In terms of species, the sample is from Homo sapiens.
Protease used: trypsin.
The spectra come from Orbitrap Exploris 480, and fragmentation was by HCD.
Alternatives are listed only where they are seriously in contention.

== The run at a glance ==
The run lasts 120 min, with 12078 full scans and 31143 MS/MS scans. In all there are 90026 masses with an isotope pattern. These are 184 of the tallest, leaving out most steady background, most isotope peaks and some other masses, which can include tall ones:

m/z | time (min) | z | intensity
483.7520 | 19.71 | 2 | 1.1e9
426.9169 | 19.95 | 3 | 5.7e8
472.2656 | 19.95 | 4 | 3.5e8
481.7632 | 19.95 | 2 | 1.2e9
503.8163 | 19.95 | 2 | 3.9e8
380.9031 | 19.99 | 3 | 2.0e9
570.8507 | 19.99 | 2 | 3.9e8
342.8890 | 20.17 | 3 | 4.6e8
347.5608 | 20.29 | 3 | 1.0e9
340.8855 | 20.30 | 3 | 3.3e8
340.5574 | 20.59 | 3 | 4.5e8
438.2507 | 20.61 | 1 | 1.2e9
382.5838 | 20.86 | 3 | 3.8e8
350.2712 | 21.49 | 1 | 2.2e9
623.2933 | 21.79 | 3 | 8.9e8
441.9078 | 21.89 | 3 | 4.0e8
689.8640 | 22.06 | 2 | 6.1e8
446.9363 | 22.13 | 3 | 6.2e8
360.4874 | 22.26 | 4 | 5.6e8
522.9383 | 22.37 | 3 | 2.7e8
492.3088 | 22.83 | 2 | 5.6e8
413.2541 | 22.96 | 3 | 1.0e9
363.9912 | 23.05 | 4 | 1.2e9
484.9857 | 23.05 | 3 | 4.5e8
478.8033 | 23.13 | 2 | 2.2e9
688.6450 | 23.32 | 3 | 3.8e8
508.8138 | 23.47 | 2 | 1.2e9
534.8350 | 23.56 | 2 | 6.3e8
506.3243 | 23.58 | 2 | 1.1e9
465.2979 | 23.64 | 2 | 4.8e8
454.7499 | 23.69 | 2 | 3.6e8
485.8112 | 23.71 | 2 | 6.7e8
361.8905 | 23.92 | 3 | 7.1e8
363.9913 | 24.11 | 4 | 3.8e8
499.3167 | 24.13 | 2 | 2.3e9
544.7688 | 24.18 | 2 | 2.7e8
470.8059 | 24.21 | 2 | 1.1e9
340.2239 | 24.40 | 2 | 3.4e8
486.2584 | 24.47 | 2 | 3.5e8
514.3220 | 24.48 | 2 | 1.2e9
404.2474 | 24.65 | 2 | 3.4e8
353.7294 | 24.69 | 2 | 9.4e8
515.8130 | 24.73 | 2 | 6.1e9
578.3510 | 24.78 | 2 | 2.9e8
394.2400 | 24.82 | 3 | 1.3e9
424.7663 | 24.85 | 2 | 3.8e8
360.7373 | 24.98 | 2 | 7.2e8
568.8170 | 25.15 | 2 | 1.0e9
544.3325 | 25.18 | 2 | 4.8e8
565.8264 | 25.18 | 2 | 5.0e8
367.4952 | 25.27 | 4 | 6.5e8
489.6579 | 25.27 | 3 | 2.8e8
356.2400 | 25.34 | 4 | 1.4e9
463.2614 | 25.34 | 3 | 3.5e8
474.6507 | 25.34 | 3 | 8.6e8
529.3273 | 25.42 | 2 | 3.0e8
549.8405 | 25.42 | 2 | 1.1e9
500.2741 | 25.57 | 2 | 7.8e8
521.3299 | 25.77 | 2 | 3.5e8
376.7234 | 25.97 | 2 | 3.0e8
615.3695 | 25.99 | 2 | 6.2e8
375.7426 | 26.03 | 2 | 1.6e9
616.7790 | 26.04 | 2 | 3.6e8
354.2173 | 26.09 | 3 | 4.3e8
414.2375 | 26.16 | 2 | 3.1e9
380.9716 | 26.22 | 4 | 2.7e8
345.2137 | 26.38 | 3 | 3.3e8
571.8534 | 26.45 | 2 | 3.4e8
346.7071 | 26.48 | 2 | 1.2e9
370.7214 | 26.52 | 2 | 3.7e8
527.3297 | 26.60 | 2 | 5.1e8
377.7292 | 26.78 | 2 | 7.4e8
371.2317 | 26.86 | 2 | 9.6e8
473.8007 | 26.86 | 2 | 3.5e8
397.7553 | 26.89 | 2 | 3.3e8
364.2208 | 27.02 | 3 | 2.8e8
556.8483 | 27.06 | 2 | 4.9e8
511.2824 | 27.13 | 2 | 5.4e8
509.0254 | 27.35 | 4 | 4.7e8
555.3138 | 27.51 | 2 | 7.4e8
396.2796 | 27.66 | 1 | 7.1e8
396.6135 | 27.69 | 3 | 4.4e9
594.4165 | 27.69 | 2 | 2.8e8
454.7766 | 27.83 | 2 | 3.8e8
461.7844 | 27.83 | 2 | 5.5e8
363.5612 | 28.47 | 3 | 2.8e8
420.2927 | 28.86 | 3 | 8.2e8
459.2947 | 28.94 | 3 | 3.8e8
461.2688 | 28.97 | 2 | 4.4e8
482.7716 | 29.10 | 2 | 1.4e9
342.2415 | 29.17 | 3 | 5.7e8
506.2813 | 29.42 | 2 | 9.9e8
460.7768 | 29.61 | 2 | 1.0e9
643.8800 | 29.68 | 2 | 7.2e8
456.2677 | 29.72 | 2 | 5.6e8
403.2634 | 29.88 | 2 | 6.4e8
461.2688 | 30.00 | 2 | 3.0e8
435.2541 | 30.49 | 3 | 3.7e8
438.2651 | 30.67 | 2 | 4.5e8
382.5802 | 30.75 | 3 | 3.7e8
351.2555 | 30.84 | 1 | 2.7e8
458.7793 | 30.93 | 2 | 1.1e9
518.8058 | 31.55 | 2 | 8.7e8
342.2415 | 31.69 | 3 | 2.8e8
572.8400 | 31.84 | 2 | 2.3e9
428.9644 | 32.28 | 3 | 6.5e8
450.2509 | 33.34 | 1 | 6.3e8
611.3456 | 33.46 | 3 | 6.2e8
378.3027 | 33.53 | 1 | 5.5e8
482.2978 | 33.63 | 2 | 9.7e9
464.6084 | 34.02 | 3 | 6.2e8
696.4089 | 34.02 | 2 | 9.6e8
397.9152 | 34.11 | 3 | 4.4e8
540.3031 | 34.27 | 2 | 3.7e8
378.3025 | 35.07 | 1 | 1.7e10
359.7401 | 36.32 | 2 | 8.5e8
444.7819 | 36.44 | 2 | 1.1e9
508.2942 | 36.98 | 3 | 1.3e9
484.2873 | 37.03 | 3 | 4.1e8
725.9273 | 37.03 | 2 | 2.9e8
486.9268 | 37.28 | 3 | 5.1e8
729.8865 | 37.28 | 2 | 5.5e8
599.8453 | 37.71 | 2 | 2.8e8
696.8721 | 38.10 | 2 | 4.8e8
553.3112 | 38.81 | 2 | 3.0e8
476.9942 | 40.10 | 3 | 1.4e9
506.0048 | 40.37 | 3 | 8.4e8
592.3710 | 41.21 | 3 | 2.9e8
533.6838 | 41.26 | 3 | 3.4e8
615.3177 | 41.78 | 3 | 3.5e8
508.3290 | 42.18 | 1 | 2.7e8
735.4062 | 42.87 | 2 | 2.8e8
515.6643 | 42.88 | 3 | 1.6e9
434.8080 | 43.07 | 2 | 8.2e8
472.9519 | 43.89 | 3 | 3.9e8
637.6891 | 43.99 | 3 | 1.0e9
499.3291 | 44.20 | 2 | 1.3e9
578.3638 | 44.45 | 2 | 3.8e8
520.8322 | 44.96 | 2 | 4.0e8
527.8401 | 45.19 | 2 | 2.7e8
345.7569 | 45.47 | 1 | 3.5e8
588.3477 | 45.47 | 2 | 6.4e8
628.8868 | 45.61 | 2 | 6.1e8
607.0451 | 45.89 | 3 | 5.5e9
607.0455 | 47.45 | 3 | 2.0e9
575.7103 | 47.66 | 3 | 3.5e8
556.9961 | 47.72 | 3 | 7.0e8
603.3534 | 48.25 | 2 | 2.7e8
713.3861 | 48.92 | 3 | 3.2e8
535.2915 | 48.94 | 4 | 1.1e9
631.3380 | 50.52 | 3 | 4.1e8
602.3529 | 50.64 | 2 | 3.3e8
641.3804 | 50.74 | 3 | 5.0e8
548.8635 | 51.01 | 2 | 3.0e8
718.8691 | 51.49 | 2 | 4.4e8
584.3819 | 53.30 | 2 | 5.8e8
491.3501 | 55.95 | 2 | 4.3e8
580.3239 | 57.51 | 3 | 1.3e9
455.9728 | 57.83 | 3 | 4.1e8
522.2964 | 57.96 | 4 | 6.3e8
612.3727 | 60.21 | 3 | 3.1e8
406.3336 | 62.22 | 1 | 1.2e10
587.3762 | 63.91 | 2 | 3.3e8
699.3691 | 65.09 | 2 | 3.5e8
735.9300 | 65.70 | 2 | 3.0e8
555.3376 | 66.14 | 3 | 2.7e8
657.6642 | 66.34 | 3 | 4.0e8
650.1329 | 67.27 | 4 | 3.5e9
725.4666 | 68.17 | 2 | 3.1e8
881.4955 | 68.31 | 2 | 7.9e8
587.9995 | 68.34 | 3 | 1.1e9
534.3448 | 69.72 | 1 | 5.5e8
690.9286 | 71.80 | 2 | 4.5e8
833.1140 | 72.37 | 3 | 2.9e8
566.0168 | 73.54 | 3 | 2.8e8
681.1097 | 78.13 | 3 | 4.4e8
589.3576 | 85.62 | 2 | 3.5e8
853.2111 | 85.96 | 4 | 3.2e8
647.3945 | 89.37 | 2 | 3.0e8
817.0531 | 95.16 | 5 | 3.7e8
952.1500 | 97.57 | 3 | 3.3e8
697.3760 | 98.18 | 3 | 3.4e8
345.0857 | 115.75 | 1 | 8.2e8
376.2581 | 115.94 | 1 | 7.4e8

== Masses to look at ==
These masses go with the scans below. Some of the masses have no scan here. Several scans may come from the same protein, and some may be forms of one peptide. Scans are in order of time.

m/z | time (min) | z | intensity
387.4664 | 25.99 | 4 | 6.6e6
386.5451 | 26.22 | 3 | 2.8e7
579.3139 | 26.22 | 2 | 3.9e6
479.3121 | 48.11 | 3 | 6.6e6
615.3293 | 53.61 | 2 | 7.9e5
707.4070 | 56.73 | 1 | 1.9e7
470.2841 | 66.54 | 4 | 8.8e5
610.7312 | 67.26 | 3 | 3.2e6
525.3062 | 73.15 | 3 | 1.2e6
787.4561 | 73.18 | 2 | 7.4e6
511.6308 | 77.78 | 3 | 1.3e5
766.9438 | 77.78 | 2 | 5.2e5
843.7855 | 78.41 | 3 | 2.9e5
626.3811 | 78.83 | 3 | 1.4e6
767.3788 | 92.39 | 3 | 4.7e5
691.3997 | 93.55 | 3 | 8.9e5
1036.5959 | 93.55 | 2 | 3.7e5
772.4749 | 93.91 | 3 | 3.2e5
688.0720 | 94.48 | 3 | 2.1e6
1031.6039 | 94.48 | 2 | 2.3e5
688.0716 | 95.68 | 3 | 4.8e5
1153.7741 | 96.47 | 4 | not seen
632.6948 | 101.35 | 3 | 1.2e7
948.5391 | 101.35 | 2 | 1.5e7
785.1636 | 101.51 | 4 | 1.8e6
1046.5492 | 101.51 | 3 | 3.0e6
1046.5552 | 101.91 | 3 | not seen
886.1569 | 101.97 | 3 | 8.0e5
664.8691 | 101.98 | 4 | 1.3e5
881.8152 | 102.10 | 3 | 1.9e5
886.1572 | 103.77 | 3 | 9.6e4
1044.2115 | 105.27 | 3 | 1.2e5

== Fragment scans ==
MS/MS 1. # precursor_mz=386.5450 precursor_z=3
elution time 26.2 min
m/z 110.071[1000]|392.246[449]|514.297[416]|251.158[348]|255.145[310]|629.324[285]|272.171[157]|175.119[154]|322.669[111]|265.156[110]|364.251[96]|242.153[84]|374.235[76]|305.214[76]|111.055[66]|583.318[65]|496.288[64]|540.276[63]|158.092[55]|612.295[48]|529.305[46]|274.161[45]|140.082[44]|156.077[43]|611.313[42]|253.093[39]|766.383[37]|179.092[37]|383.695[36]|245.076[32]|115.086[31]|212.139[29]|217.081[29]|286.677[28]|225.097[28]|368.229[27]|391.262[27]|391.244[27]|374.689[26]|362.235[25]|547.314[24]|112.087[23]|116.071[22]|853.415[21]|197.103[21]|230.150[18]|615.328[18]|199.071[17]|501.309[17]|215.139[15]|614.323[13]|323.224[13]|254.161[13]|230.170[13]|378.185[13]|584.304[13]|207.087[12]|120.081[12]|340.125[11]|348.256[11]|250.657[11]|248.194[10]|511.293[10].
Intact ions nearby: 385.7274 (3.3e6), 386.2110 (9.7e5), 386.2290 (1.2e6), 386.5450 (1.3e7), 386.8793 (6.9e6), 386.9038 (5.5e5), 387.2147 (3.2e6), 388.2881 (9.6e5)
What it could be:
* (tmtpro)-SHDELPR: 99%
Source protein: Apolipoprotein B-100 (APOB, P04114)
Ions assigned:
110.071	immonium H
112.087	immonium R-NH3
158.092	y1-NH3
175.119	y1
217.081	int. DE-CO
225.097	int. HD-CO
245.076	int. DE
253.093	int. HD
254.161	y2-H2O
255.145	y2-NH3
265.156	b2++
272.171	y2
305.214	cleaved tag
322.669	b3++
364.251	a1
368.229	y3-NH3
374.689	y6-H2O++
378.185	b4-H2O++
383.695	y6++
392.246	b1
496.288	y4-H2O
501.309	a2
511.293	b2-H2O
514.297	y4
529.305	b2
611.313	y5-H2O
612.295	y5-NH3
629.324	y5
766.383	y6

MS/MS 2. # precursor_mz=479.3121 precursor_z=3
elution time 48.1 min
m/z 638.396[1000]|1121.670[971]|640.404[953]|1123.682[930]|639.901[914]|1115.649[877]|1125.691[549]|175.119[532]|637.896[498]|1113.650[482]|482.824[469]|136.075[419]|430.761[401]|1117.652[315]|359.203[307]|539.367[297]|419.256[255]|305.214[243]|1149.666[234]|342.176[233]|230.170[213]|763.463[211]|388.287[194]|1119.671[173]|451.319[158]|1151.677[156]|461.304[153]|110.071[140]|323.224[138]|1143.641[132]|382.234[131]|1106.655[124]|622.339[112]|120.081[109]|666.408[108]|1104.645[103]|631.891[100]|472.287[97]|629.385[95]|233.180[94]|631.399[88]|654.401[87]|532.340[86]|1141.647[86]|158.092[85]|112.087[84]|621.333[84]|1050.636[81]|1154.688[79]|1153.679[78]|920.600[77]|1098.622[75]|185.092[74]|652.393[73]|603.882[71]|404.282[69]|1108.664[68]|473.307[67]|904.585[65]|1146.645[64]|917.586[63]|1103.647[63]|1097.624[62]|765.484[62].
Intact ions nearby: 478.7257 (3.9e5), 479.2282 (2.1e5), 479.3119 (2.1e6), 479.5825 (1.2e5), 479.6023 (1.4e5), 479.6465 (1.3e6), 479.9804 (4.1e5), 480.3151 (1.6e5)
What it could be:
* (tmtpro)-NIK(tmtpro)IPSR: 99%
Source protein: Apolipoprotein B-100 (APOB, P04114)
Ions assigned:
112.087	immonium R-NH3
158.092	y1-NH3
175.119	y1
305.214	cleaved tag
342.176	y3-NH3
359.203	y3
419.256	b1
472.287	y4
473.307	precursor-H2O+++
482.824	b3++
532.340	b2
539.367	b4++
904.585	y5

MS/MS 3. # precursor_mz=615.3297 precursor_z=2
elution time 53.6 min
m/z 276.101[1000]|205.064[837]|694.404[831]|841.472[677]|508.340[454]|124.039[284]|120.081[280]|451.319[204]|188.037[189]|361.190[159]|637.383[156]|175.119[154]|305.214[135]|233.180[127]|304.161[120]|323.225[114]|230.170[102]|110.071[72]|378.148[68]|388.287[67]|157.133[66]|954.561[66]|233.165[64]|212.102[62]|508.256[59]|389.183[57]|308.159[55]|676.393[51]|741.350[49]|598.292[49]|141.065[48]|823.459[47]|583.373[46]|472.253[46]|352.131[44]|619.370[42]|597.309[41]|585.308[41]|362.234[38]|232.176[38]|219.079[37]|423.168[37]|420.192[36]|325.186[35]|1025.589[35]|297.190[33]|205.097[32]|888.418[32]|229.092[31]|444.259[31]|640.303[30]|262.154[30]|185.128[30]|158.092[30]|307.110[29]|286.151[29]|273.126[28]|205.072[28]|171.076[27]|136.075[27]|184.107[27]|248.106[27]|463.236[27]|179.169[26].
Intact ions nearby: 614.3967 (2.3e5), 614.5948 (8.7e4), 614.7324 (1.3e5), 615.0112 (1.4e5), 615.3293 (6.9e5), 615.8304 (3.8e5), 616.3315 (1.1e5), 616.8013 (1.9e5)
What it could be:
* GM(ox)ALFGEGK(tmtpro): 99%
Source protein: Apolipoprotein B-100 (APOB, P04114)
Ions assigned:
120.081	immonium F
141.065	b2-CH4SO
157.133	int. AL-CO
185.128	int. AL
205.064	b2
205.097	int. FG
212.102	b3-CH4SO
219.079	int. M(ox)A
248.106	a3
276.101	b3
305.214	cleaved tag
325.186	b4-CH4SO
361.190	a4
389.183	b4
451.319	y1
472.253	b5-CH4SO
508.340	y2
619.370	y3-H2O
637.383	y3
676.393	y4-H2O
694.404	y4
823.459	y5-H2O
841.472	y5
954.561	y6
1025.589	y7

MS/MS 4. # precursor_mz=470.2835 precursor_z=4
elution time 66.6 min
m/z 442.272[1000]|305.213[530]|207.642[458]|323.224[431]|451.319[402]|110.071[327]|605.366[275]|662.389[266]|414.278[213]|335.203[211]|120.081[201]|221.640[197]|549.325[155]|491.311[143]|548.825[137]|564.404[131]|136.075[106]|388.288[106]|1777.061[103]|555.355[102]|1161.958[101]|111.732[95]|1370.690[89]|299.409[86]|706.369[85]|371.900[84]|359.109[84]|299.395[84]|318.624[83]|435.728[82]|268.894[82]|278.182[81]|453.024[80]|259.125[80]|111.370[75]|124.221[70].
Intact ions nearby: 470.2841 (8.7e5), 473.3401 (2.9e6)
What it could be:
* (tmtpro)-HINIDQFVRK(tmtpro): 99%
Source protein: Apolipoprotein B-100 (APOB, P04114)
Ions assigned:
110.071	immonium H
120.081	immonium F
221.640	b1++
278.182	b2++
305.213	cleaved tag
335.203	b3++
414.278	a1
442.272	b1
451.319	y1
491.311	y5++
548.825	y6++
549.325	y6++ M+1
555.355	b2
605.366	y7++
662.389	y8++

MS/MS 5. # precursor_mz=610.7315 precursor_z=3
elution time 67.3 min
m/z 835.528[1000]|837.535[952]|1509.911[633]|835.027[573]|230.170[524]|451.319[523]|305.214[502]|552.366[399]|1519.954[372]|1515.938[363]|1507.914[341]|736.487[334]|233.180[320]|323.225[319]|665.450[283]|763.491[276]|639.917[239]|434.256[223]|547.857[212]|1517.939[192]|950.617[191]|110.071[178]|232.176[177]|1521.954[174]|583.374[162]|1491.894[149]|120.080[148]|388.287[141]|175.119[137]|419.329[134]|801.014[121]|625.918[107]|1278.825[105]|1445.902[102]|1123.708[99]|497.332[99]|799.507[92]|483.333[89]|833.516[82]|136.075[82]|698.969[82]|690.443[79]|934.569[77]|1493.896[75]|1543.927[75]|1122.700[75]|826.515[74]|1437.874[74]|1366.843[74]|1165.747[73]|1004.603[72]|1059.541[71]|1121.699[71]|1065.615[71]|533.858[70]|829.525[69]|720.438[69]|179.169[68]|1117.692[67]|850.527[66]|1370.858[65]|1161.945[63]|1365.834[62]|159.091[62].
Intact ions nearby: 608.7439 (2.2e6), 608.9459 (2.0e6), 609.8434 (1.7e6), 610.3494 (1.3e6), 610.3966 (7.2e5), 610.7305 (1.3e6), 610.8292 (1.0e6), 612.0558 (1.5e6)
What it could be:
* (tmtpro)-E(me)K(tmtpro)LTALTK(tmtpro): 55%
Source protein: Apolipoprotein B-100 (APOB, P04114), if the peptide is right
Ions assigned:
305.214	cleaved tag
451.319	y1
497.332	b3++
547.857	b4++
552.366	y2
583.374	b5++
639.917	b6++
665.450	y3
690.443	b7++
736.487	y4
837.535	y5
950.617	y6
1165.747	b5
1278.825	b6

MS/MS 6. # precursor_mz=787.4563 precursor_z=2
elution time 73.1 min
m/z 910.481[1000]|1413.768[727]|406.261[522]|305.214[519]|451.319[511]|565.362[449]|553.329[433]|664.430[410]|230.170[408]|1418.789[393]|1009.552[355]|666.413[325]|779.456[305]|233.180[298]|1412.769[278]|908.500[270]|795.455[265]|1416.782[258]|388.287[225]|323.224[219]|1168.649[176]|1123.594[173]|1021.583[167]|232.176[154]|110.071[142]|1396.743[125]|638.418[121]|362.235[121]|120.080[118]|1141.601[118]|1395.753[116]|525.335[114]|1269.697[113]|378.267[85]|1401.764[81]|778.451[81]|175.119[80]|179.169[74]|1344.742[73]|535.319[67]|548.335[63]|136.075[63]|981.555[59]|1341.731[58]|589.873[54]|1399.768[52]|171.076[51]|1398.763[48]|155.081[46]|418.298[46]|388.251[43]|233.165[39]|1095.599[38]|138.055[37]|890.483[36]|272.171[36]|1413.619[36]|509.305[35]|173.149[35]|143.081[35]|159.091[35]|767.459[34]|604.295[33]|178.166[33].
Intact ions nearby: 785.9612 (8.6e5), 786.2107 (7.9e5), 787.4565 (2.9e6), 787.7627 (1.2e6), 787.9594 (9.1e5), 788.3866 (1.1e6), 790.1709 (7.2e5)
What it could be:
* (tmtpro)-TFIEDVNK(tmtpro): 99%
Source protein: Apolipoprotein B-100 (APOB, P04114)
Ions assigned:
120.080	immonium F
305.214	cleaved tag
378.267	a1
406.261	b1
451.319	y1
525.335	a2
535.319	b2-H2O
548.335	y2-NH3
553.329	b2
565.362	y2
638.418	a3
664.430	y3
666.413	b3
767.459	a4
778.451	precursor-H2O++
779.456	y4
795.455	b4
890.483	y5-H2O
908.500	y5
910.481	b5
981.555	a6
1009.552	b6
1021.583	y6
1095.599	a7
1123.594	b7
1168.649	y7

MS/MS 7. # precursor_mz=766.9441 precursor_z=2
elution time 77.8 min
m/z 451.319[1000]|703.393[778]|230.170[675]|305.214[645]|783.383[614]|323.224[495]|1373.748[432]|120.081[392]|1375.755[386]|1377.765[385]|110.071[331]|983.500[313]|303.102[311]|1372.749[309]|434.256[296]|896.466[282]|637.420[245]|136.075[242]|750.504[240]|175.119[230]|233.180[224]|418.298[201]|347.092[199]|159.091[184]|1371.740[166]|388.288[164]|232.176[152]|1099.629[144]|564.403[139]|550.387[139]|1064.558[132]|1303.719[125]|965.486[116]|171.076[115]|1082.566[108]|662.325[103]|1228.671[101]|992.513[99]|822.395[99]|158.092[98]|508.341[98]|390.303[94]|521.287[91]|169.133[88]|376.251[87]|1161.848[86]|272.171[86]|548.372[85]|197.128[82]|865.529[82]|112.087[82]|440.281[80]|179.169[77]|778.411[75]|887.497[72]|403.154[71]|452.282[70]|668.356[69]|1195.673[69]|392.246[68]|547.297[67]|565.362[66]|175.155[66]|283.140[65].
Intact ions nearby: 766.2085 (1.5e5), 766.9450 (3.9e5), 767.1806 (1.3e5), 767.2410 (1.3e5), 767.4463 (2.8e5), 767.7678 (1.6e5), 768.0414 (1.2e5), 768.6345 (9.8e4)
What it could be:
* (tmtpro)-Q(deam)SFDLSVK(tmtpro): 99%
Source protein: Apolipoprotein B-100 (APOB, P04114)
Ions assigned:
120.081	immonium F
305.214	cleaved tag
434.256	b1
451.319	y1
521.287	b2
550.387	y2
637.420	y3
668.356	b3
750.504	y4
783.383	b4
865.529	y5
896.466	b5
965.486	b6-H2O
983.500	b6
1064.558	b7-H2O
1082.566	b7
1099.629	y7

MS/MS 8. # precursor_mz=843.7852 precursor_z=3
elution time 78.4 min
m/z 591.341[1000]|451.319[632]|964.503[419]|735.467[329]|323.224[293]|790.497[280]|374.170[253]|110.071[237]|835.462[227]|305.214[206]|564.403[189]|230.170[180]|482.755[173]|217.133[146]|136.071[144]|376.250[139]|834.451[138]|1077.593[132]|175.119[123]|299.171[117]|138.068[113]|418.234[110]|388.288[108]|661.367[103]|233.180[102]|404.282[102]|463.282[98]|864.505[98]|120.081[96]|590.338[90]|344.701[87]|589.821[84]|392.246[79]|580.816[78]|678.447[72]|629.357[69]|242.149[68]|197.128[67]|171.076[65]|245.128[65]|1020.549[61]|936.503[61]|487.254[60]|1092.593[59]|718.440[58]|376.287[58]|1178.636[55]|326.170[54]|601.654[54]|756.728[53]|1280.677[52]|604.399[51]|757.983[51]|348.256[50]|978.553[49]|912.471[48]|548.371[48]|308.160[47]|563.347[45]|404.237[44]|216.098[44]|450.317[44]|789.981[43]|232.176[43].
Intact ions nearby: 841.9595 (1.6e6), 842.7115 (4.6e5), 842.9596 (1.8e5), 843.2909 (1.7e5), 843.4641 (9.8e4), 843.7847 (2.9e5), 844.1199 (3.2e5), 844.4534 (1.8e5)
What it could be:
* (tmtpro)-SAQPFEITASTNNEGNLK(tmtpro): 99%
Source protein: Apolipoprotein B-100 (APOB, P04114)
Ions assigned:
120.081	immonium F
216.098	int. TN
217.133	int. PF-CO
245.128	int. PF
305.214	cleaved tag
374.170	int. PFE
392.246	b1
451.319	y1
463.282	b2
487.254	int. PFEI
563.347	a3
564.403	y2
591.341	b3
678.447	y3
718.440	y4-NH3
735.467	y4
835.462	b5
864.505	y5
912.471	y14-H2O++
936.503	a6
964.503	b6
978.553	y6
1077.593	b7
1092.593	y7
1178.636	b8
1280.677	y9

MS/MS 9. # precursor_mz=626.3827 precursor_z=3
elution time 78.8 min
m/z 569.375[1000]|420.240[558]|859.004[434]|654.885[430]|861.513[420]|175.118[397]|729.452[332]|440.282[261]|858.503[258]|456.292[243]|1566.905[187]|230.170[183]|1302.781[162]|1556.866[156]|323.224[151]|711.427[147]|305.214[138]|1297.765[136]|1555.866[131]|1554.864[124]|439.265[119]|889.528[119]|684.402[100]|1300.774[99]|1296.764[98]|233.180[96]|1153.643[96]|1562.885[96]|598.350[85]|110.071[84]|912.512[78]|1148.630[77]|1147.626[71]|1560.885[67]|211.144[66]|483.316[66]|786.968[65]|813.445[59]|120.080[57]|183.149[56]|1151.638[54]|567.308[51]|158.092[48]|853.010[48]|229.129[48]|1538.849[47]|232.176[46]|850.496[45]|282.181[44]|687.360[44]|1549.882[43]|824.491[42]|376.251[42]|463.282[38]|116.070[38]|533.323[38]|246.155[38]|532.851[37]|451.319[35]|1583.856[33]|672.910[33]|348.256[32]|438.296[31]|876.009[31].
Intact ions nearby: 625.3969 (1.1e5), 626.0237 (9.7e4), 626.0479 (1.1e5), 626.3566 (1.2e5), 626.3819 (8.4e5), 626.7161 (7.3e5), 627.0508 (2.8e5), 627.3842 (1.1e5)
What it could be:
* (tmtpro)-DLK(tmtpro)VEDIPLAR: 99%
Source protein: Apolipoprotein B-100 (APOB, P04114)
Ions assigned:
158.092	y1-NH3
175.118	y1
183.149	int. IP-CO
211.144	int. IP
229.129	y2-NH3
246.155	y2
282.181	int. PLA
305.214	cleaved tag
420.240	b1
439.265	y4-NH3
456.292	y4
483.316	b3++
532.851	b4++
533.323	b2
569.375	y5
654.885	b6++
672.910	y9++
684.402	y6
711.427	b7++
729.452	y10++
813.445	y7
912.512	y8

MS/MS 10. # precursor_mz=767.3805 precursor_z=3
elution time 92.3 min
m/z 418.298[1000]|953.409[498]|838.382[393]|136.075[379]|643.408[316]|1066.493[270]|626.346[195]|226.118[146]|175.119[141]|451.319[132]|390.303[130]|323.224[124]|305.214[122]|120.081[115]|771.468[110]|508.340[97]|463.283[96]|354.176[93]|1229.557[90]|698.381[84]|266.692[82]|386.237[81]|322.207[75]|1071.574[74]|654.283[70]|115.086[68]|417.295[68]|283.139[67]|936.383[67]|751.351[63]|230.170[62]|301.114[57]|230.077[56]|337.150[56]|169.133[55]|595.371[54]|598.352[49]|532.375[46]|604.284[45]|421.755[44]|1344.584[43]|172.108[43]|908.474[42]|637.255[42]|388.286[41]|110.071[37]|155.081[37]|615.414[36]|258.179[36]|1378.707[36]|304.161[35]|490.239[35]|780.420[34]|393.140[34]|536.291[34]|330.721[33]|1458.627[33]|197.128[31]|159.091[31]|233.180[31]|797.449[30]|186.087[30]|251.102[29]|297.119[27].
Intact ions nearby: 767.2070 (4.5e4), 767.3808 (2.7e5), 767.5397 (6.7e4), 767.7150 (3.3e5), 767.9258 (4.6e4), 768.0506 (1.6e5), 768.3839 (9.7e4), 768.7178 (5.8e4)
What it could be:
* (tmtpro)-LPQQANDYLN(deam)SFNWER: 99%
Source protein: Apolipoprotein B-100 (APOB, P04114)
Ions assigned:
120.081	immonium F
136.075	immonium Y
159.091	immonium W
175.119	y1
186.087	int. AN
226.118	int. PQ
230.077	int. ND
301.114	int. AND
304.161	y2
305.214	cleaved tag
354.176	int. PQQ
390.303	a1
393.140	int. NDY
418.298	b1
490.239	y3
604.284	y4
615.414	a3
643.408	b3
654.283	int. PQQAND
751.351	y5
771.468	b4
838.382	y6
936.383	y7-NH3
953.409	y7
1066.493	y8
1071.574	b7
1229.557	y9
1344.584	y10
1458.627	y11

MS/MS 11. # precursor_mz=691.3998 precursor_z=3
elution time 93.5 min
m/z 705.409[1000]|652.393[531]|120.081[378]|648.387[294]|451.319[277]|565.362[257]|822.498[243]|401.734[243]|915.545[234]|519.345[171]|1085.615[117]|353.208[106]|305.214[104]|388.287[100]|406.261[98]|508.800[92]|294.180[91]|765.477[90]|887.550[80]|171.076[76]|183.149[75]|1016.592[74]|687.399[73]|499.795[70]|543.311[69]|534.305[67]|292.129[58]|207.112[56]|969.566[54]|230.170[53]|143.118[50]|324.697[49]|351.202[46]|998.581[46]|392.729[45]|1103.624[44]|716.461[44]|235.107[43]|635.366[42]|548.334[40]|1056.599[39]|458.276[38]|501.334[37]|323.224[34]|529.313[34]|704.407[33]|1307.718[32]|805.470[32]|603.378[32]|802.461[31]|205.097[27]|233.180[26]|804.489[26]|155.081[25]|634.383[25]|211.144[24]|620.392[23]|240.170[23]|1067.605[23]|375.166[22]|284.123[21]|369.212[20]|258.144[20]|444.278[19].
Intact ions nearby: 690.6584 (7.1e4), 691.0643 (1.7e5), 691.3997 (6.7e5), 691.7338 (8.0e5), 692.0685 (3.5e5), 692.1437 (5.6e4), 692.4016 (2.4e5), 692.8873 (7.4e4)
What it could be:
* (tmtpro)-TIEGPLTSFGLSNK(tmtpro): 99%
Source protein: Apolipoprotein B-100 (APOB, P04114)
Ions assigned:
120.081	immonium F
155.081	int. GP
183.149	int. PL-CO
205.097	int. FG
207.112	int. SF-CO
211.144	int. PL
235.107	int. SF
258.144	int. GLS
284.123	int. EGP
292.129	int. SFG
305.214	cleaved tag
369.212	int. GPLT
406.261	b1
451.319	y1
501.334	b2-H2O
519.345	b2
548.334	y2-NH3
565.362	y2
620.392	a3
634.383	y3-H2O
635.366	y3-NH3
648.387	b3
652.393	y3
687.399	b4-H2O
705.409	b4
765.477	y4
802.461	b5
804.489	y5-H2O
805.470	y5-NH3
822.498	y5
887.550	a6
915.545	b6
969.566	y6
998.581	b7-H2O
1016.592	b7
1056.599	y7
1085.615	b8-H2O
1103.624	b8
1307.718	b10

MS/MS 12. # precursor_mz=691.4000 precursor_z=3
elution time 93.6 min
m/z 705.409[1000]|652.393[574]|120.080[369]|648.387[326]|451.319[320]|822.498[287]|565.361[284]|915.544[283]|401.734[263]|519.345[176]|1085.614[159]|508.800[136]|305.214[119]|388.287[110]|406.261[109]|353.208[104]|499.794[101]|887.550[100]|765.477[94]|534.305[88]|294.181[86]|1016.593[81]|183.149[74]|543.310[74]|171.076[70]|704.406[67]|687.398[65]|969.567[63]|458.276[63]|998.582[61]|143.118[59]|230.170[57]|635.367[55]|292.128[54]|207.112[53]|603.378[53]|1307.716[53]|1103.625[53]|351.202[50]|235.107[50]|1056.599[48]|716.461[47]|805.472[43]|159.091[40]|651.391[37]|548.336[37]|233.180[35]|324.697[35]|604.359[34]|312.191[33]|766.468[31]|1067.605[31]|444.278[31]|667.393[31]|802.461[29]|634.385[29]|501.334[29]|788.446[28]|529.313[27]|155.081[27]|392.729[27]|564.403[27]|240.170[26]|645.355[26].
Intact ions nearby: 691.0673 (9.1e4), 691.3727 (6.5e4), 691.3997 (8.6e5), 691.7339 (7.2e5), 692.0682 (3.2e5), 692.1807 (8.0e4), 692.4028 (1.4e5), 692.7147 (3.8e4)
Same precursor as scan 11 and at about the same time. Shared peaks include scan 11's b10, y1, y2, y3, y4, y5, y6 and y7.
What it could be:
* (tmtpro)-TIEGPLTSFGLSNK(tmtpro): 99%
Source protein: Apolipoprotein B-100 (APOB, P04114)
Ions assigned:
120.080	immonium F
155.081	int. GP
207.112	int. SF-CO
235.107	int. SF
292.128	int. SFG
294.181	int. PLT-H2O
305.214	cleaved tag
312.191	int. PLT
406.261	b1
451.319	y1
501.334	b2-H2O
519.345	b2
548.336	y2-NH3
565.361	y2
634.385	y3-H2O
635.367	y3-NH3
648.387	b3
652.393	y3
687.398	b4-H2O
705.409	b4
765.477	y4
802.461	b5
805.472	y5-NH3
822.498	y5
887.550	a6
915.544	b6
969.567	y6
998.582	b7-H2O
1016.593	b7
1056.599	y7
1085.614	b8-H2O
1103.625	b8
1307.716	b10

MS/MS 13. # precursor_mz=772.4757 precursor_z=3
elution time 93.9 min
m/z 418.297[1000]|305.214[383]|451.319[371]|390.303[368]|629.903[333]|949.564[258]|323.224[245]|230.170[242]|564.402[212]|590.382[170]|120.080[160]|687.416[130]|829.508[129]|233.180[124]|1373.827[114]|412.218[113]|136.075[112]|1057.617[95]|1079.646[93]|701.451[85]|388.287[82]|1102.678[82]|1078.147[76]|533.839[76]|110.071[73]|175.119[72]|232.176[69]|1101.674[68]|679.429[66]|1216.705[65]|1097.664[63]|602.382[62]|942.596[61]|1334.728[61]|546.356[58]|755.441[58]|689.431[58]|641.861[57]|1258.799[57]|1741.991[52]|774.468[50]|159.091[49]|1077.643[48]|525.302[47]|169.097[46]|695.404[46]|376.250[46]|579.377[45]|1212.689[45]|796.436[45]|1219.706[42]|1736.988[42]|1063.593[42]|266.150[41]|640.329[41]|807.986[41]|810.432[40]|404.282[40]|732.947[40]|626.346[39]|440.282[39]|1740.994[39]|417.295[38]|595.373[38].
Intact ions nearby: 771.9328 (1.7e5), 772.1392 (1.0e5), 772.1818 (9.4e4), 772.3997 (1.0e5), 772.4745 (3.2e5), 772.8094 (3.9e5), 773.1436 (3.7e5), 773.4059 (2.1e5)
What it could be:
* (tmtpro)-IPSVQIN(deam)FK(tmtpro)DLK(tmtpro): 99%
Source protein: Apolipoprotein B-100 (APOB, P04114)
Ions assigned:
120.080	immonium F
305.214	cleaved tag
390.303	a1
412.218	int. PSVQ
418.297	b1
451.319	y1
525.302	int. PSVQI
564.402	y2
602.382	b3
629.903	y5++
640.329	int. PSVQIN(deam)
679.429	y3
687.416	y6++
695.404	int. N(deam)FK(tmtpro)
701.451	b4
807.986	y8++
810.432	int. N(deam)FK(tmtpro)D
829.508	b5
942.596	b6
949.564	y11++
1057.617	b7
1258.799	y5
1373.827	y6

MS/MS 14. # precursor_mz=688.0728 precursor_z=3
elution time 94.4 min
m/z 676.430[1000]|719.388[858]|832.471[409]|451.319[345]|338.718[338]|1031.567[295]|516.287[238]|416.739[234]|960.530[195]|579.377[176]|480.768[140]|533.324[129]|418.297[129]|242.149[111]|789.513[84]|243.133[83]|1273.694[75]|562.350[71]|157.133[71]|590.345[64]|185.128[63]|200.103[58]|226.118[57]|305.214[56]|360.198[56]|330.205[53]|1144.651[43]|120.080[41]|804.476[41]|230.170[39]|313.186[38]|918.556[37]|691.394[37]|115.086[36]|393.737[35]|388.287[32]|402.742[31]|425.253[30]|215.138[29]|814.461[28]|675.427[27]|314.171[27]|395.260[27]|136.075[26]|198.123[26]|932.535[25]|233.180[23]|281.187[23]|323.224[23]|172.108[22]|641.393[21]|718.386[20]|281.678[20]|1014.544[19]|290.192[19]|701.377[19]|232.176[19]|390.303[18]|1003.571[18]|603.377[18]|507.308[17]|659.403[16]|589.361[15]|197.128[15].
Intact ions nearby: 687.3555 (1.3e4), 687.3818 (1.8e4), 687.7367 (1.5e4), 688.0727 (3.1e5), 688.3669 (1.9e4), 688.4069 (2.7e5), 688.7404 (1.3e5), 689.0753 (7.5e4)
What it could be:
* (tmtpro)-LN(deam)GEIQALELPQK(tmtpro): 99%
Source protein: Apolipoprotein B-100 (APOB, P04114)
Ions assigned:
157.133	int. AL-CO
172.108	int. QA-CO
185.128	int. AL
198.123	int. PQ-CO
200.103	int. QA
215.138	int. EI-CO
226.118	int. PQ
242.149	int. IQ
243.133	int. EI
281.678	y2-NH3++
290.192	y2++
305.214	cleaved tag
313.186	int. IQA
314.171	int. ALE
330.205	y3-NH3++
338.718	y3++
390.303	a1
395.260	y4++
418.297	b1
451.319	y1
533.324	b2
562.350	a3
579.377	y2
590.345	b3
659.403	y3-NH3
676.430	y3
691.394	a4
701.377	b4-H2O
719.388	b4
789.513	y4
804.476	a5
814.461	b5-H2O
832.471	b5
918.556	y5
932.535	a6
960.530	b6
1003.571	a7
1014.544	b7-NH3
1031.567	b7
1144.651	b8
1273.694	b9

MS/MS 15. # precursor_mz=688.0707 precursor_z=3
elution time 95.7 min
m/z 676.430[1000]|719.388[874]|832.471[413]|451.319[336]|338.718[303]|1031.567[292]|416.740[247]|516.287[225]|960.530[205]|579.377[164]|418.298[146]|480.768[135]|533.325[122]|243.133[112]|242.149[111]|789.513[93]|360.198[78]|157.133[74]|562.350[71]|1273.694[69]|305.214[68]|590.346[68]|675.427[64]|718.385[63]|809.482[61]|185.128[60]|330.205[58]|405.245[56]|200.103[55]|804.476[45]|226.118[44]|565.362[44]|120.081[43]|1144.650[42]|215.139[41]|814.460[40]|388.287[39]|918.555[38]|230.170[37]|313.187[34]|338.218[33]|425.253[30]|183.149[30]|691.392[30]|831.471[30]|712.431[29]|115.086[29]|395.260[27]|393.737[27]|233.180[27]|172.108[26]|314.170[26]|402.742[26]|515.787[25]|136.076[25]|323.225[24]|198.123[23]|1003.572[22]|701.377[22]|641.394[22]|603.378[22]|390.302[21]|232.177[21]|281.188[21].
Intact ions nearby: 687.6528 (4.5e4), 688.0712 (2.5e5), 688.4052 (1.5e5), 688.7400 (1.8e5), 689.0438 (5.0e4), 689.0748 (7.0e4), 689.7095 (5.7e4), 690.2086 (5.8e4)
Same precursor as scan 14. The peaks in common include that scan's b9, y1, y2, y3, y3++, y4, y4++ and y5.
What it could be:
* (tmtpro)-LN(deam)GEIQALELPQK(tmtpro): 99%
Source protein: Apolipoprotein B-100 (APOB, P04114)
Ions assigned:
157.133	int. AL-CO
172.108	int. QA-CO
185.128	int. AL
198.123	int. PQ-CO
200.103	int. QA
215.139	int. EI-CO
226.118	int. PQ
242.149	int. IQ
243.133	int. EI
305.214	cleaved tag
313.187	int. IQA
314.170	int. ALE
330.205	y3-NH3++
338.718	y3++
390.302	a1
395.260	y4++
418.298	b1
451.319	y1
533.325	b2
562.350	a3
579.377	y2
590.346	b3
676.430	y3
691.392	a4
701.377	b4-H2O
719.388	b4
789.513	y4
804.476	a5
814.460	b5-H2O
832.471	b5
918.555	y5
960.530	b6
1003.572	a7
1031.567	b7
1144.650	b8
1273.694	b9

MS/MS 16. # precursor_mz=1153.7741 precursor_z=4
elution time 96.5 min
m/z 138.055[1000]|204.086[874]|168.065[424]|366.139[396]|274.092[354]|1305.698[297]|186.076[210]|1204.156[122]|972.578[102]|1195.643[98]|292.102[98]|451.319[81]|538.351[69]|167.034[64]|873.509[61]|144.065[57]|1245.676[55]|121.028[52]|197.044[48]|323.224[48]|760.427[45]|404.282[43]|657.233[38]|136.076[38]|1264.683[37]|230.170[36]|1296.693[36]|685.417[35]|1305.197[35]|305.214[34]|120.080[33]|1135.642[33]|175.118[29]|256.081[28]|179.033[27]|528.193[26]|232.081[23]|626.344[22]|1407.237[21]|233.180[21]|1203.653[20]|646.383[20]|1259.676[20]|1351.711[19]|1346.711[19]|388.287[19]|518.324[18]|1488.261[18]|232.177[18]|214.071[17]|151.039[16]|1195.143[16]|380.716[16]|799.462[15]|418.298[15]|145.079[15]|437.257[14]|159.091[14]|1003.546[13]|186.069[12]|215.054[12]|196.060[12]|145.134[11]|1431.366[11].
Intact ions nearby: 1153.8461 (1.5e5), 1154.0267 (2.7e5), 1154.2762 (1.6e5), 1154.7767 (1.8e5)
What it could be:
* (tmtpro)-VNQNLVYESGSLN(HexNAc4Hex5NeuAc2)FSK(tmtpro): 90%
Source protein: Apolipoprotein B-100 (APOB, P04114)
Ions assigned:
120.080	immonium F
136.076	immonium Y
138.055	HexNAc fragment oxonium
144.065	HexNAc fragment oxonium
168.065	HexNAc-2H2O oxonium
186.076	HexNAc-H2O oxonium
204.086	HexNAc oxonium
274.092	NeuAc-H2O oxonium
292.102	NeuAc oxonium
305.214	cleaved tag
366.139	HexHexNAc oxonium
404.282	b1
451.319	y1
518.324	b2
528.193	Hex2HexNAc oxonium
538.351	y2
646.383	b3
657.233	HexHexNAcNeuAc oxonium
685.417	y3
760.427	b4
799.462	y4
873.509	b5
972.578	b6
1135.642	b7
1204.156	Y0++
1264.683	b8
1305.698	Y1++
1351.711	b9
1407.237	Y2++
1488.261	Y3++

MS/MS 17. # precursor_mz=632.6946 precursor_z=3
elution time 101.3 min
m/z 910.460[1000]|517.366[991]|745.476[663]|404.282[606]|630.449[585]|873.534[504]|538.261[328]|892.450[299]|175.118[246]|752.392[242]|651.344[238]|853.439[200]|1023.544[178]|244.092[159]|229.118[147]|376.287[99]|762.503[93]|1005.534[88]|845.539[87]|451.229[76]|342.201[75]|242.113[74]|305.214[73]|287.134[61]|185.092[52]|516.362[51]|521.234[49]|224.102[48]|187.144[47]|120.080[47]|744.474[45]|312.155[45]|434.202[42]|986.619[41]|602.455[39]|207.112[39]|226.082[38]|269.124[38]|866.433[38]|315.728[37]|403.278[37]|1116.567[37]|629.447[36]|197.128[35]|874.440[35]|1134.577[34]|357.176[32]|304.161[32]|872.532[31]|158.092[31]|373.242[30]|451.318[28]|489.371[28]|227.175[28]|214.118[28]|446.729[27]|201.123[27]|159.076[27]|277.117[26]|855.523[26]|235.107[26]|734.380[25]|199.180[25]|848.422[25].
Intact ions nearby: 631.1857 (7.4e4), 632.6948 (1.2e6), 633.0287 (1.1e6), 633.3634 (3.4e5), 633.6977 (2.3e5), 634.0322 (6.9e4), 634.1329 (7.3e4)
What it could be:
* (tmtpro)-VLLDQLGTTISFER: 99%
Source protein: Apolipoprotein B-100 (APOB, P04114)
Ions assigned:
120.080	immonium F
158.092	y1-NH3
159.076	int. GT
175.118	y1
199.180	int. LL-CO
201.123	int. IS
207.112	int. SF-CO
227.175	int. LL
229.118	int. LD
235.107	int. SF
244.092	int. DQ
277.117	int. FE
287.134	y2-NH3
304.161	y2
305.214	cleaved tag
342.201	int. LLD
357.176	int. LDQ
376.287	a1
404.282	b1
434.202	y3-NH3
446.729	y8-H2O++
451.229	y3
489.371	a2
517.366	b2
521.234	y4-NH3
538.261	y4
602.455	a3
630.449	b3
651.344	y5
734.380	y6-H2O
745.476	b4
752.392	y6
845.539	a5
853.439	y7
855.523	b5-H2O
873.534	b5
892.450	y8-H2O
910.460	y8
986.619	b6
1005.534	y9-H2O
1023.544	y9
1134.577	y10-NH3

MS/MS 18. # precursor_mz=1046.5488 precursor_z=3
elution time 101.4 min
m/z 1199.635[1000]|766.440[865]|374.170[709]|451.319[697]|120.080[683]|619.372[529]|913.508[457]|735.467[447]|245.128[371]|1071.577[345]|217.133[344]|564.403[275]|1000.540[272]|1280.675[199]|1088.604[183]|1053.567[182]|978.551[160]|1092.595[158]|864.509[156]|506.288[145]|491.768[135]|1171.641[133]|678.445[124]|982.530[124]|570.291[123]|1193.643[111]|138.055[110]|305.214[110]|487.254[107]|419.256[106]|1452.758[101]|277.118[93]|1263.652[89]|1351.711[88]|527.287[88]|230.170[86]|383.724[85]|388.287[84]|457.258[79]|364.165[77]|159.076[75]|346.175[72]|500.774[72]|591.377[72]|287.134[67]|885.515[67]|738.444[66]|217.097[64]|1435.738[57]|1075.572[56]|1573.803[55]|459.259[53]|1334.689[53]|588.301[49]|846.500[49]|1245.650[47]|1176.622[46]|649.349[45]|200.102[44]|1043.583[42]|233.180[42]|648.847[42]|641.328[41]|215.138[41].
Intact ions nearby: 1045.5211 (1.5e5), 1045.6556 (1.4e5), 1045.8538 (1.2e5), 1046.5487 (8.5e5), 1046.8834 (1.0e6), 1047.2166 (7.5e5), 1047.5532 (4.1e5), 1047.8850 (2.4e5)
Compared with scan 8, the neutral mass is about 608.29 Da heavier. Shared peaks include that scan's y1, y2, y3, y4, y5, y6, y7 and y9. Moved by the same mass: scan 8's b1 to 1000.540 (b6 here), b2 to 1071.577 (b7 here), b3 to 1199.635 (b8 here).
What it could be:
* (tmtpro)-NSLFFSAQPFEITASTNNEGNLK(tmtpro): 99%
Source protein: Apolipoprotein B-100 (APOB, P04114)
Ions assigned:
120.080	immonium F
159.076	int. SA
200.102	int. AQ
215.138	int. IT
217.133	int. PF-CO
245.128	int. PF
277.118	int. FE
287.134	int. SAQ
305.214	cleaved tag
374.170	int. PFE
419.256	b1
451.319	y1
487.254	int. PFEI
506.288	b2
564.403	y2
588.301	int. PFEIT
591.377	a3
619.372	b3
678.445	y3
735.467	y4
738.444	a4
766.440	b4
846.500	y5-H2O
864.509	y5
885.515	a5
913.508	b5
978.551	y6
982.530	b6-H2O
1000.540	b6
1043.583	a7
1053.567	b7-H2O
1071.577	b7
1075.572	y7-NH3
1092.595	y7
1171.641	a8
1176.622	y8-NH3
1193.643	y8
1199.635	b8
1263.652	y9-NH3
1280.675	y9
1334.689	y10-NH3
1351.711	y10
1435.738	y11-NH3
1452.758	y11

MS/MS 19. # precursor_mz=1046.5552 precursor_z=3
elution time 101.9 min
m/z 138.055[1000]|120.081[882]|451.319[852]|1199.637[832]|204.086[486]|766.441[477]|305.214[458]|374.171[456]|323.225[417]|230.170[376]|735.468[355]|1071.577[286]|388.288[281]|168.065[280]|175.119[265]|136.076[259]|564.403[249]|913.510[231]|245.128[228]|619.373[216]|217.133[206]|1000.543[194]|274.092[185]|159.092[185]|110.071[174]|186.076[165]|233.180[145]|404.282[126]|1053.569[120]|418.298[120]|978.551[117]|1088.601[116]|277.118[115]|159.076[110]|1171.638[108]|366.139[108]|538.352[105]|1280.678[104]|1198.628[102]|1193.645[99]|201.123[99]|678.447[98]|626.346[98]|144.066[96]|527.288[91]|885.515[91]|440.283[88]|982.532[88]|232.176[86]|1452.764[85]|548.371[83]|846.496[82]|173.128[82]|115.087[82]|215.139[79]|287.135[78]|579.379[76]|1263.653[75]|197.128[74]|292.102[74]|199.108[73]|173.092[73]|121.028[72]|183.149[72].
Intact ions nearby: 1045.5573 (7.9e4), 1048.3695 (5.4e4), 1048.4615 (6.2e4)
Same precursor as scan 18 and at about the same time. Shared peaks include scan 18's y1, y2, y3, y4, y6, y8, y9 and y11.
What it could be:
* (tmtpro)-NSLFFSAQPFEITASTNNEGNLK(tmtpro): 90%
Source protein: Apolipoprotein B-100 (APOB, P04114)
Ions assigned:
120.081	immonium F
159.076	int. SA
173.092	int. TA
173.128	int. SL-CO
197.128	int. IT-H2O
201.123	int. SL
215.139	int. IT
217.133	int. PF-CO
245.128	int. PF
277.118	int. FE
287.135	int. SAQ
305.214	cleaved tag
374.171	int. PFE
451.319	y1
564.403	y2
619.373	b3
678.447	y3
735.468	y4
766.441	b4
846.496	y5-H2O
885.515	a5
913.510	b5
978.551	y6
982.532	b6-H2O
1000.543	b6
1053.569	b7-H2O
1071.577	b7
1171.638	a8
1193.645	y8
1199.637	b8
1263.653	y9-NH3
1280.678	y9
1452.764	y11

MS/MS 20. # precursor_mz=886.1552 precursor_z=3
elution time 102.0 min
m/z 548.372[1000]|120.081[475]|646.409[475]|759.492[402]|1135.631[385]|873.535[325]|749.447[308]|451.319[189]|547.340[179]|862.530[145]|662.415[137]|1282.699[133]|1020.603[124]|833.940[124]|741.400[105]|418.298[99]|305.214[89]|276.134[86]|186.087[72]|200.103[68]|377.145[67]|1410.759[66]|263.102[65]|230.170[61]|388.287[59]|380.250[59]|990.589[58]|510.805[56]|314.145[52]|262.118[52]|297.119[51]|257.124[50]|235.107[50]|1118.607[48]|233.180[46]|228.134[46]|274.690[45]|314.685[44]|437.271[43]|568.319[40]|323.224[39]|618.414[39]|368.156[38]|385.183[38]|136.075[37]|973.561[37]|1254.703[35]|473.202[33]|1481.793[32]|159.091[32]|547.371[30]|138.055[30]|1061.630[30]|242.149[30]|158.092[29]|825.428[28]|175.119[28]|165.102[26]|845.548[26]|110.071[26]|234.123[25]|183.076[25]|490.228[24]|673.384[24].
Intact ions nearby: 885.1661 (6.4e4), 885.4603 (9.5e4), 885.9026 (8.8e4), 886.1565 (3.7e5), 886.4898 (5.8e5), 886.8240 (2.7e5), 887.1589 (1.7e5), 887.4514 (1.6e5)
What it could be:
* (tmtpro)-LEVLNFDFQANAQLSNPK(tmtpro): 99%
Source protein: Apolipoprotein B-100 (APOB, P04114)
Ions assigned:
120.081	immonium F
158.092	int. AN-CO
186.087	int. AN
200.103	int. QA
228.134	int. LN
234.123	int. NF-CO
235.107	int. FD-CO
242.149	int. QL
257.124	int. ANA
262.118	int. NF
263.102	int. FD
274.690	y2++
276.134	int. FQ
305.214	cleaved tag
314.145	int. QAN
377.145	int. NFD
385.183	int. QANA
418.298	b1
451.319	y1
490.228	int. LNFD
547.340	b2
548.372	y2
618.414	a3
646.409	b3
662.415	y3
749.447	y4
759.492	b4
862.530	y5
873.535	b5
973.561	y6-NH3
990.589	y6
1020.603	b6
1061.630	y7
1118.607	b7-NH3
1135.631	b7
1254.703	a8
1282.699	b8
1410.759	b9
1481.793	b10

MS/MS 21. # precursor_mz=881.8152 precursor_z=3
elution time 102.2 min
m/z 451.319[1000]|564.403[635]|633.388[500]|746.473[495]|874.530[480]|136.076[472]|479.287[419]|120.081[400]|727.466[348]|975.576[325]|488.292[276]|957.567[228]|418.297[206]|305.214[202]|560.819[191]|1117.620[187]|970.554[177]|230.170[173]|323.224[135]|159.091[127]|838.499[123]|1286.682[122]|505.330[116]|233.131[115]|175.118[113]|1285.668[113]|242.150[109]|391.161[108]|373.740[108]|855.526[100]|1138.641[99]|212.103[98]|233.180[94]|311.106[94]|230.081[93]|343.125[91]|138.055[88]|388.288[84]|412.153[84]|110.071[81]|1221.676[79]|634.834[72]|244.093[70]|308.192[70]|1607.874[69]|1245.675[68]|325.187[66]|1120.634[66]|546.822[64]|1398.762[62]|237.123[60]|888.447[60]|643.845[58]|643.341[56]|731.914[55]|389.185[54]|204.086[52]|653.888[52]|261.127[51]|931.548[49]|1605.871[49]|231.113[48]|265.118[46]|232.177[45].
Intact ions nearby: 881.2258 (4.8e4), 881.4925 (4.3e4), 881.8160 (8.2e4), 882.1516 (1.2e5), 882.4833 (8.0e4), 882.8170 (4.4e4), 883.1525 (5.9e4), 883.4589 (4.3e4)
What it could be:
* (tmtpro)-LSQLQTYM(ox)IQFDQYIK(tmtpro): 99%
Source protein: Apolipoprotein B-100 (APOB, P04114)
Ions assigned:
120.081	immonium F
136.076	immonium Y
233.131	int. M(ox)I-CO
237.123	int. TY-CO
242.150	int. QL
244.093	int. DQ
261.127	int. M(ox)I
265.118	int. TY
305.214	cleaved tag
311.106	int. YM(ox)
389.185	int. M(ox)IQ
391.161	int. QFD
412.153	int. TYM(ox)
418.297	b1
451.319	y1
505.330	b2
564.403	y2
633.388	b3
727.466	y3
746.473	b4
838.499	y4-NH3
855.526	y4
874.530	b5
957.567	b6-H2O
970.554	y5
975.576	b6
1117.620	y6
1120.634	b7-H2O
1138.641	b7
1221.676	b8-CH4SO
1245.675	y7
1285.668	b8
1286.682	b8 M+1
1398.762	b9

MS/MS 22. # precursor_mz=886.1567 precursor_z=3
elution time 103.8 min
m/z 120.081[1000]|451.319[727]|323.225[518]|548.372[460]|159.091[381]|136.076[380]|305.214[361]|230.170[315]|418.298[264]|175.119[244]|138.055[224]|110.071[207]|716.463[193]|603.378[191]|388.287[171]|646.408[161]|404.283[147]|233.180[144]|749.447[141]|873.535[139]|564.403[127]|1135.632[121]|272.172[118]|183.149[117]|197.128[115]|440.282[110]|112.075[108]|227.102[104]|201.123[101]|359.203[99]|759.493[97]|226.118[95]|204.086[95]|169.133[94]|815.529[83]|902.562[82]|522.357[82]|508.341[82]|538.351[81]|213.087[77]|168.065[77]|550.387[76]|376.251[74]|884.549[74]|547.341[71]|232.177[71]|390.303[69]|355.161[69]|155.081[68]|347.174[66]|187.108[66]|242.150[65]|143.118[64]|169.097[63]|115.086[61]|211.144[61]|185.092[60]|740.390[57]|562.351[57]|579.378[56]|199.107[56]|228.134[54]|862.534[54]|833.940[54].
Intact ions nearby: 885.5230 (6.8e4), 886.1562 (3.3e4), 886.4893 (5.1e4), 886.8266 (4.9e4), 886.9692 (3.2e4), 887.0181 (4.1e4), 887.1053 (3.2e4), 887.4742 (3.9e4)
The same precursor as scan 20, but 2 min later. Recurring here: scan 20's b3, b4, b5, b7, y1, y2, y4 and y5.
What it could be:
* (tmtpro)-LEVLNFDFQANAQLSNPK(tmtpro): 99%
Source protein: Apolipoprotein B-100 (APOB, P04114)
Ions assigned:
120.081	immonium F
305.214	cleaved tag
347.174	int. FQA
390.303	a1
418.298	b1
451.319	y1
547.341	b2
548.372	y2
646.408	b3
749.447	y4
759.493	b4
862.534	y5
873.535	b5
1135.632	b7

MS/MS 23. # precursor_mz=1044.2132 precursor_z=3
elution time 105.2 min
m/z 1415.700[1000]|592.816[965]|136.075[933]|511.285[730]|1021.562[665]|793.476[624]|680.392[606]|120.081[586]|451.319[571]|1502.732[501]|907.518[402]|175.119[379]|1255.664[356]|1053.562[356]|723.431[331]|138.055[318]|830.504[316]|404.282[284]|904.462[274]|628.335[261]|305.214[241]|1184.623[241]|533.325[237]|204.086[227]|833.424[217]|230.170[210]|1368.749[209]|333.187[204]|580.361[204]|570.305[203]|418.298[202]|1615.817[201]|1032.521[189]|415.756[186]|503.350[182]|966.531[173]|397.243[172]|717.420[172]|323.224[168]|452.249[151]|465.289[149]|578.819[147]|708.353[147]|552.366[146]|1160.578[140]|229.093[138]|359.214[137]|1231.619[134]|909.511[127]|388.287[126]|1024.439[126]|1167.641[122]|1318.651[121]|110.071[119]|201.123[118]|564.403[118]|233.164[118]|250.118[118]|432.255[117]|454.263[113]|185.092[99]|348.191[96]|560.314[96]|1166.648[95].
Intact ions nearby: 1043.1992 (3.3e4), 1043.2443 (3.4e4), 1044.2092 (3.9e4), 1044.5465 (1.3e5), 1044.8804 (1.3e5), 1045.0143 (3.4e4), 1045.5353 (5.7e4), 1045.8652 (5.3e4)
What it could be:
* (tmtpro)-IDFLNNYALFLSPSAQQASWQVSAR: 99%
Source protein: Apolipoprotein B-100 (APOB, P04114)
Ions assigned:
120.081	immonium F
136.075	immonium Y
175.119	y1
185.092	int. SP
201.123	int. LS
229.093	int. NN
305.214	cleaved tag
333.187	y3
348.191	int. YAL
418.298	b1
432.255	y4
533.325	b2
560.314	y5
680.392	b3
708.353	y13++
793.476	b4
833.424	y7
904.462	y8
907.518	b5
1021.562	b6
1032.521	y9
1160.578	y10
1184.623	b7
1231.619	y11
1255.664	b8
1318.651	y12
1368.749	b9
1415.700	y13
1502.732	y14
1615.817	y15

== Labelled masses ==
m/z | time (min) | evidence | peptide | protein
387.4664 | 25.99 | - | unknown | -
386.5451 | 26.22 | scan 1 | (tmtpro)-SHDELPR | APOB
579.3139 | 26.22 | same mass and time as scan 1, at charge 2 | (tmtpro)-SHDELPR | APOB
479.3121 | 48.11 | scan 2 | (tmtpro)-NIK(tmtpro)IPSR | APOB
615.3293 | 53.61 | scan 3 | GM(ox)ALFGEGK(tmtpro) | APOB
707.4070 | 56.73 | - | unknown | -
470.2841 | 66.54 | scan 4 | (tmtpro)-HINIDQFVRK(tmtpro) | APOB
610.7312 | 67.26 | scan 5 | (tmtpro)-E(me)K(tmtpro)LTALTK(tmtpro) (uncertain) | APOB, if the peptide is right
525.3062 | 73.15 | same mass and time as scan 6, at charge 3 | (tmtpro)-TFIEDVNK(tmtpro) | APOB
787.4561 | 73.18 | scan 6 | (tmtpro)-TFIEDVNK(tmtpro) | APOB
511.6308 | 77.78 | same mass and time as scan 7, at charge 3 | (tmtpro)-Q(deam)SFDLSVK(tmtpro) | APOB
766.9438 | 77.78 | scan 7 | (tmtpro)-Q(deam)SFDLSVK(tmtpro) | APOB
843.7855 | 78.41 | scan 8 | (tmtpro)-SAQPFEITASTNNEGNLK(tmtpro) | APOB
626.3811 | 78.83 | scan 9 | (tmtpro)-DLK(tmtpro)VEDIPLAR | APOB
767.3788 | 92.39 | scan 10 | (tmtpro)-LPQQANDYLN(deam)SFNWER | APOB
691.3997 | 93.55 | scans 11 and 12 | (tmtpro)-TIEGPLTSFGLSNK(tmtpro) | APOB
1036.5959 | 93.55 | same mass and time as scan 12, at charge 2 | (tmtpro)-TIEGPLTSFGLSNK(tmtpro) | APOB
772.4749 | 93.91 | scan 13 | (tmtpro)-IPSVQIN(deam)FK(tmtpro)DLK(tmtpro) | APOB
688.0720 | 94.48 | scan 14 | (tmtpro)-LN(deam)GEIQALELPQK(tmtpro) | APOB
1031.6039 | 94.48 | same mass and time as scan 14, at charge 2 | (tmtpro)-LN(deam)GEIQALELPQK(tmtpro) | APOB
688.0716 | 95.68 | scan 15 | (tmtpro)-LN(deam)GEIQALELPQK(tmtpro) | APOB
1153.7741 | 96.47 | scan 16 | (tmtpro)-VNQNLVYESGSLN(HexNAc4Hex5NeuAc2)FSK(tmtpro) | APOB
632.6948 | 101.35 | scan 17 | (tmtpro)-VLLDQLGTTISFER | APOB
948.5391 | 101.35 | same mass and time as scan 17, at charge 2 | (tmtpro)-VLLDQLGTTISFER | APOB
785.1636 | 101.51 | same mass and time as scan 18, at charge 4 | (tmtpro)-NSLFFSAQPFEITASTNNEGNLK(tmtpro) | APOB
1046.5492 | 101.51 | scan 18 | (tmtpro)-NSLFFSAQPFEITASTNNEGNLK(tmtpro) | APOB
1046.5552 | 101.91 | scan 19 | (tmtpro)-NSLFFSAQPFEITASTNNEGNLK(tmtpro) | APOB
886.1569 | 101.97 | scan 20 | (tmtpro)-LEVLNFDFQANAQLSNPK(tmtpro) | APOB
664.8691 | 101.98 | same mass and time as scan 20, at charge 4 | (tmtpro)-LEVLNFDFQANAQLSNPK(tmtpro) | APOB
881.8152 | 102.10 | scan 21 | (tmtpro)-LSQLQTYM(ox)IQFDQYIK(tmtpro) | APOB
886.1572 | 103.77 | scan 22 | (tmtpro)-LEVLNFDFQANAQLSNPK(tmtpro) | APOB
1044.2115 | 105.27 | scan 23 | (tmtpro)-IDFLNNYALFLSPSAQQASWQVSAR | APOB

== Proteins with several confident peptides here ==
- Scans 1, 2, 3, 4, 6, 7, 8, 9, 10, 11, 12, 13, 14, 15, 16, 17, 18, 19, 20, 21, 22 and 23: 18 peptides of Apolipoprotein B-100 (APOB, P04114). These scans cover residues 2101-2110, 2118-2133, 2171-2186, 2296-2309, 2411-2418, 2450-2462, 2626-2644, 2695-2705, 2801-2818, 2949-2962, 2970-2985, 3006-3014, 3035-3057, 3068-3092, 3167-3174 and 3238-3244 of its 4563 residues. Scan 5 may belong here too.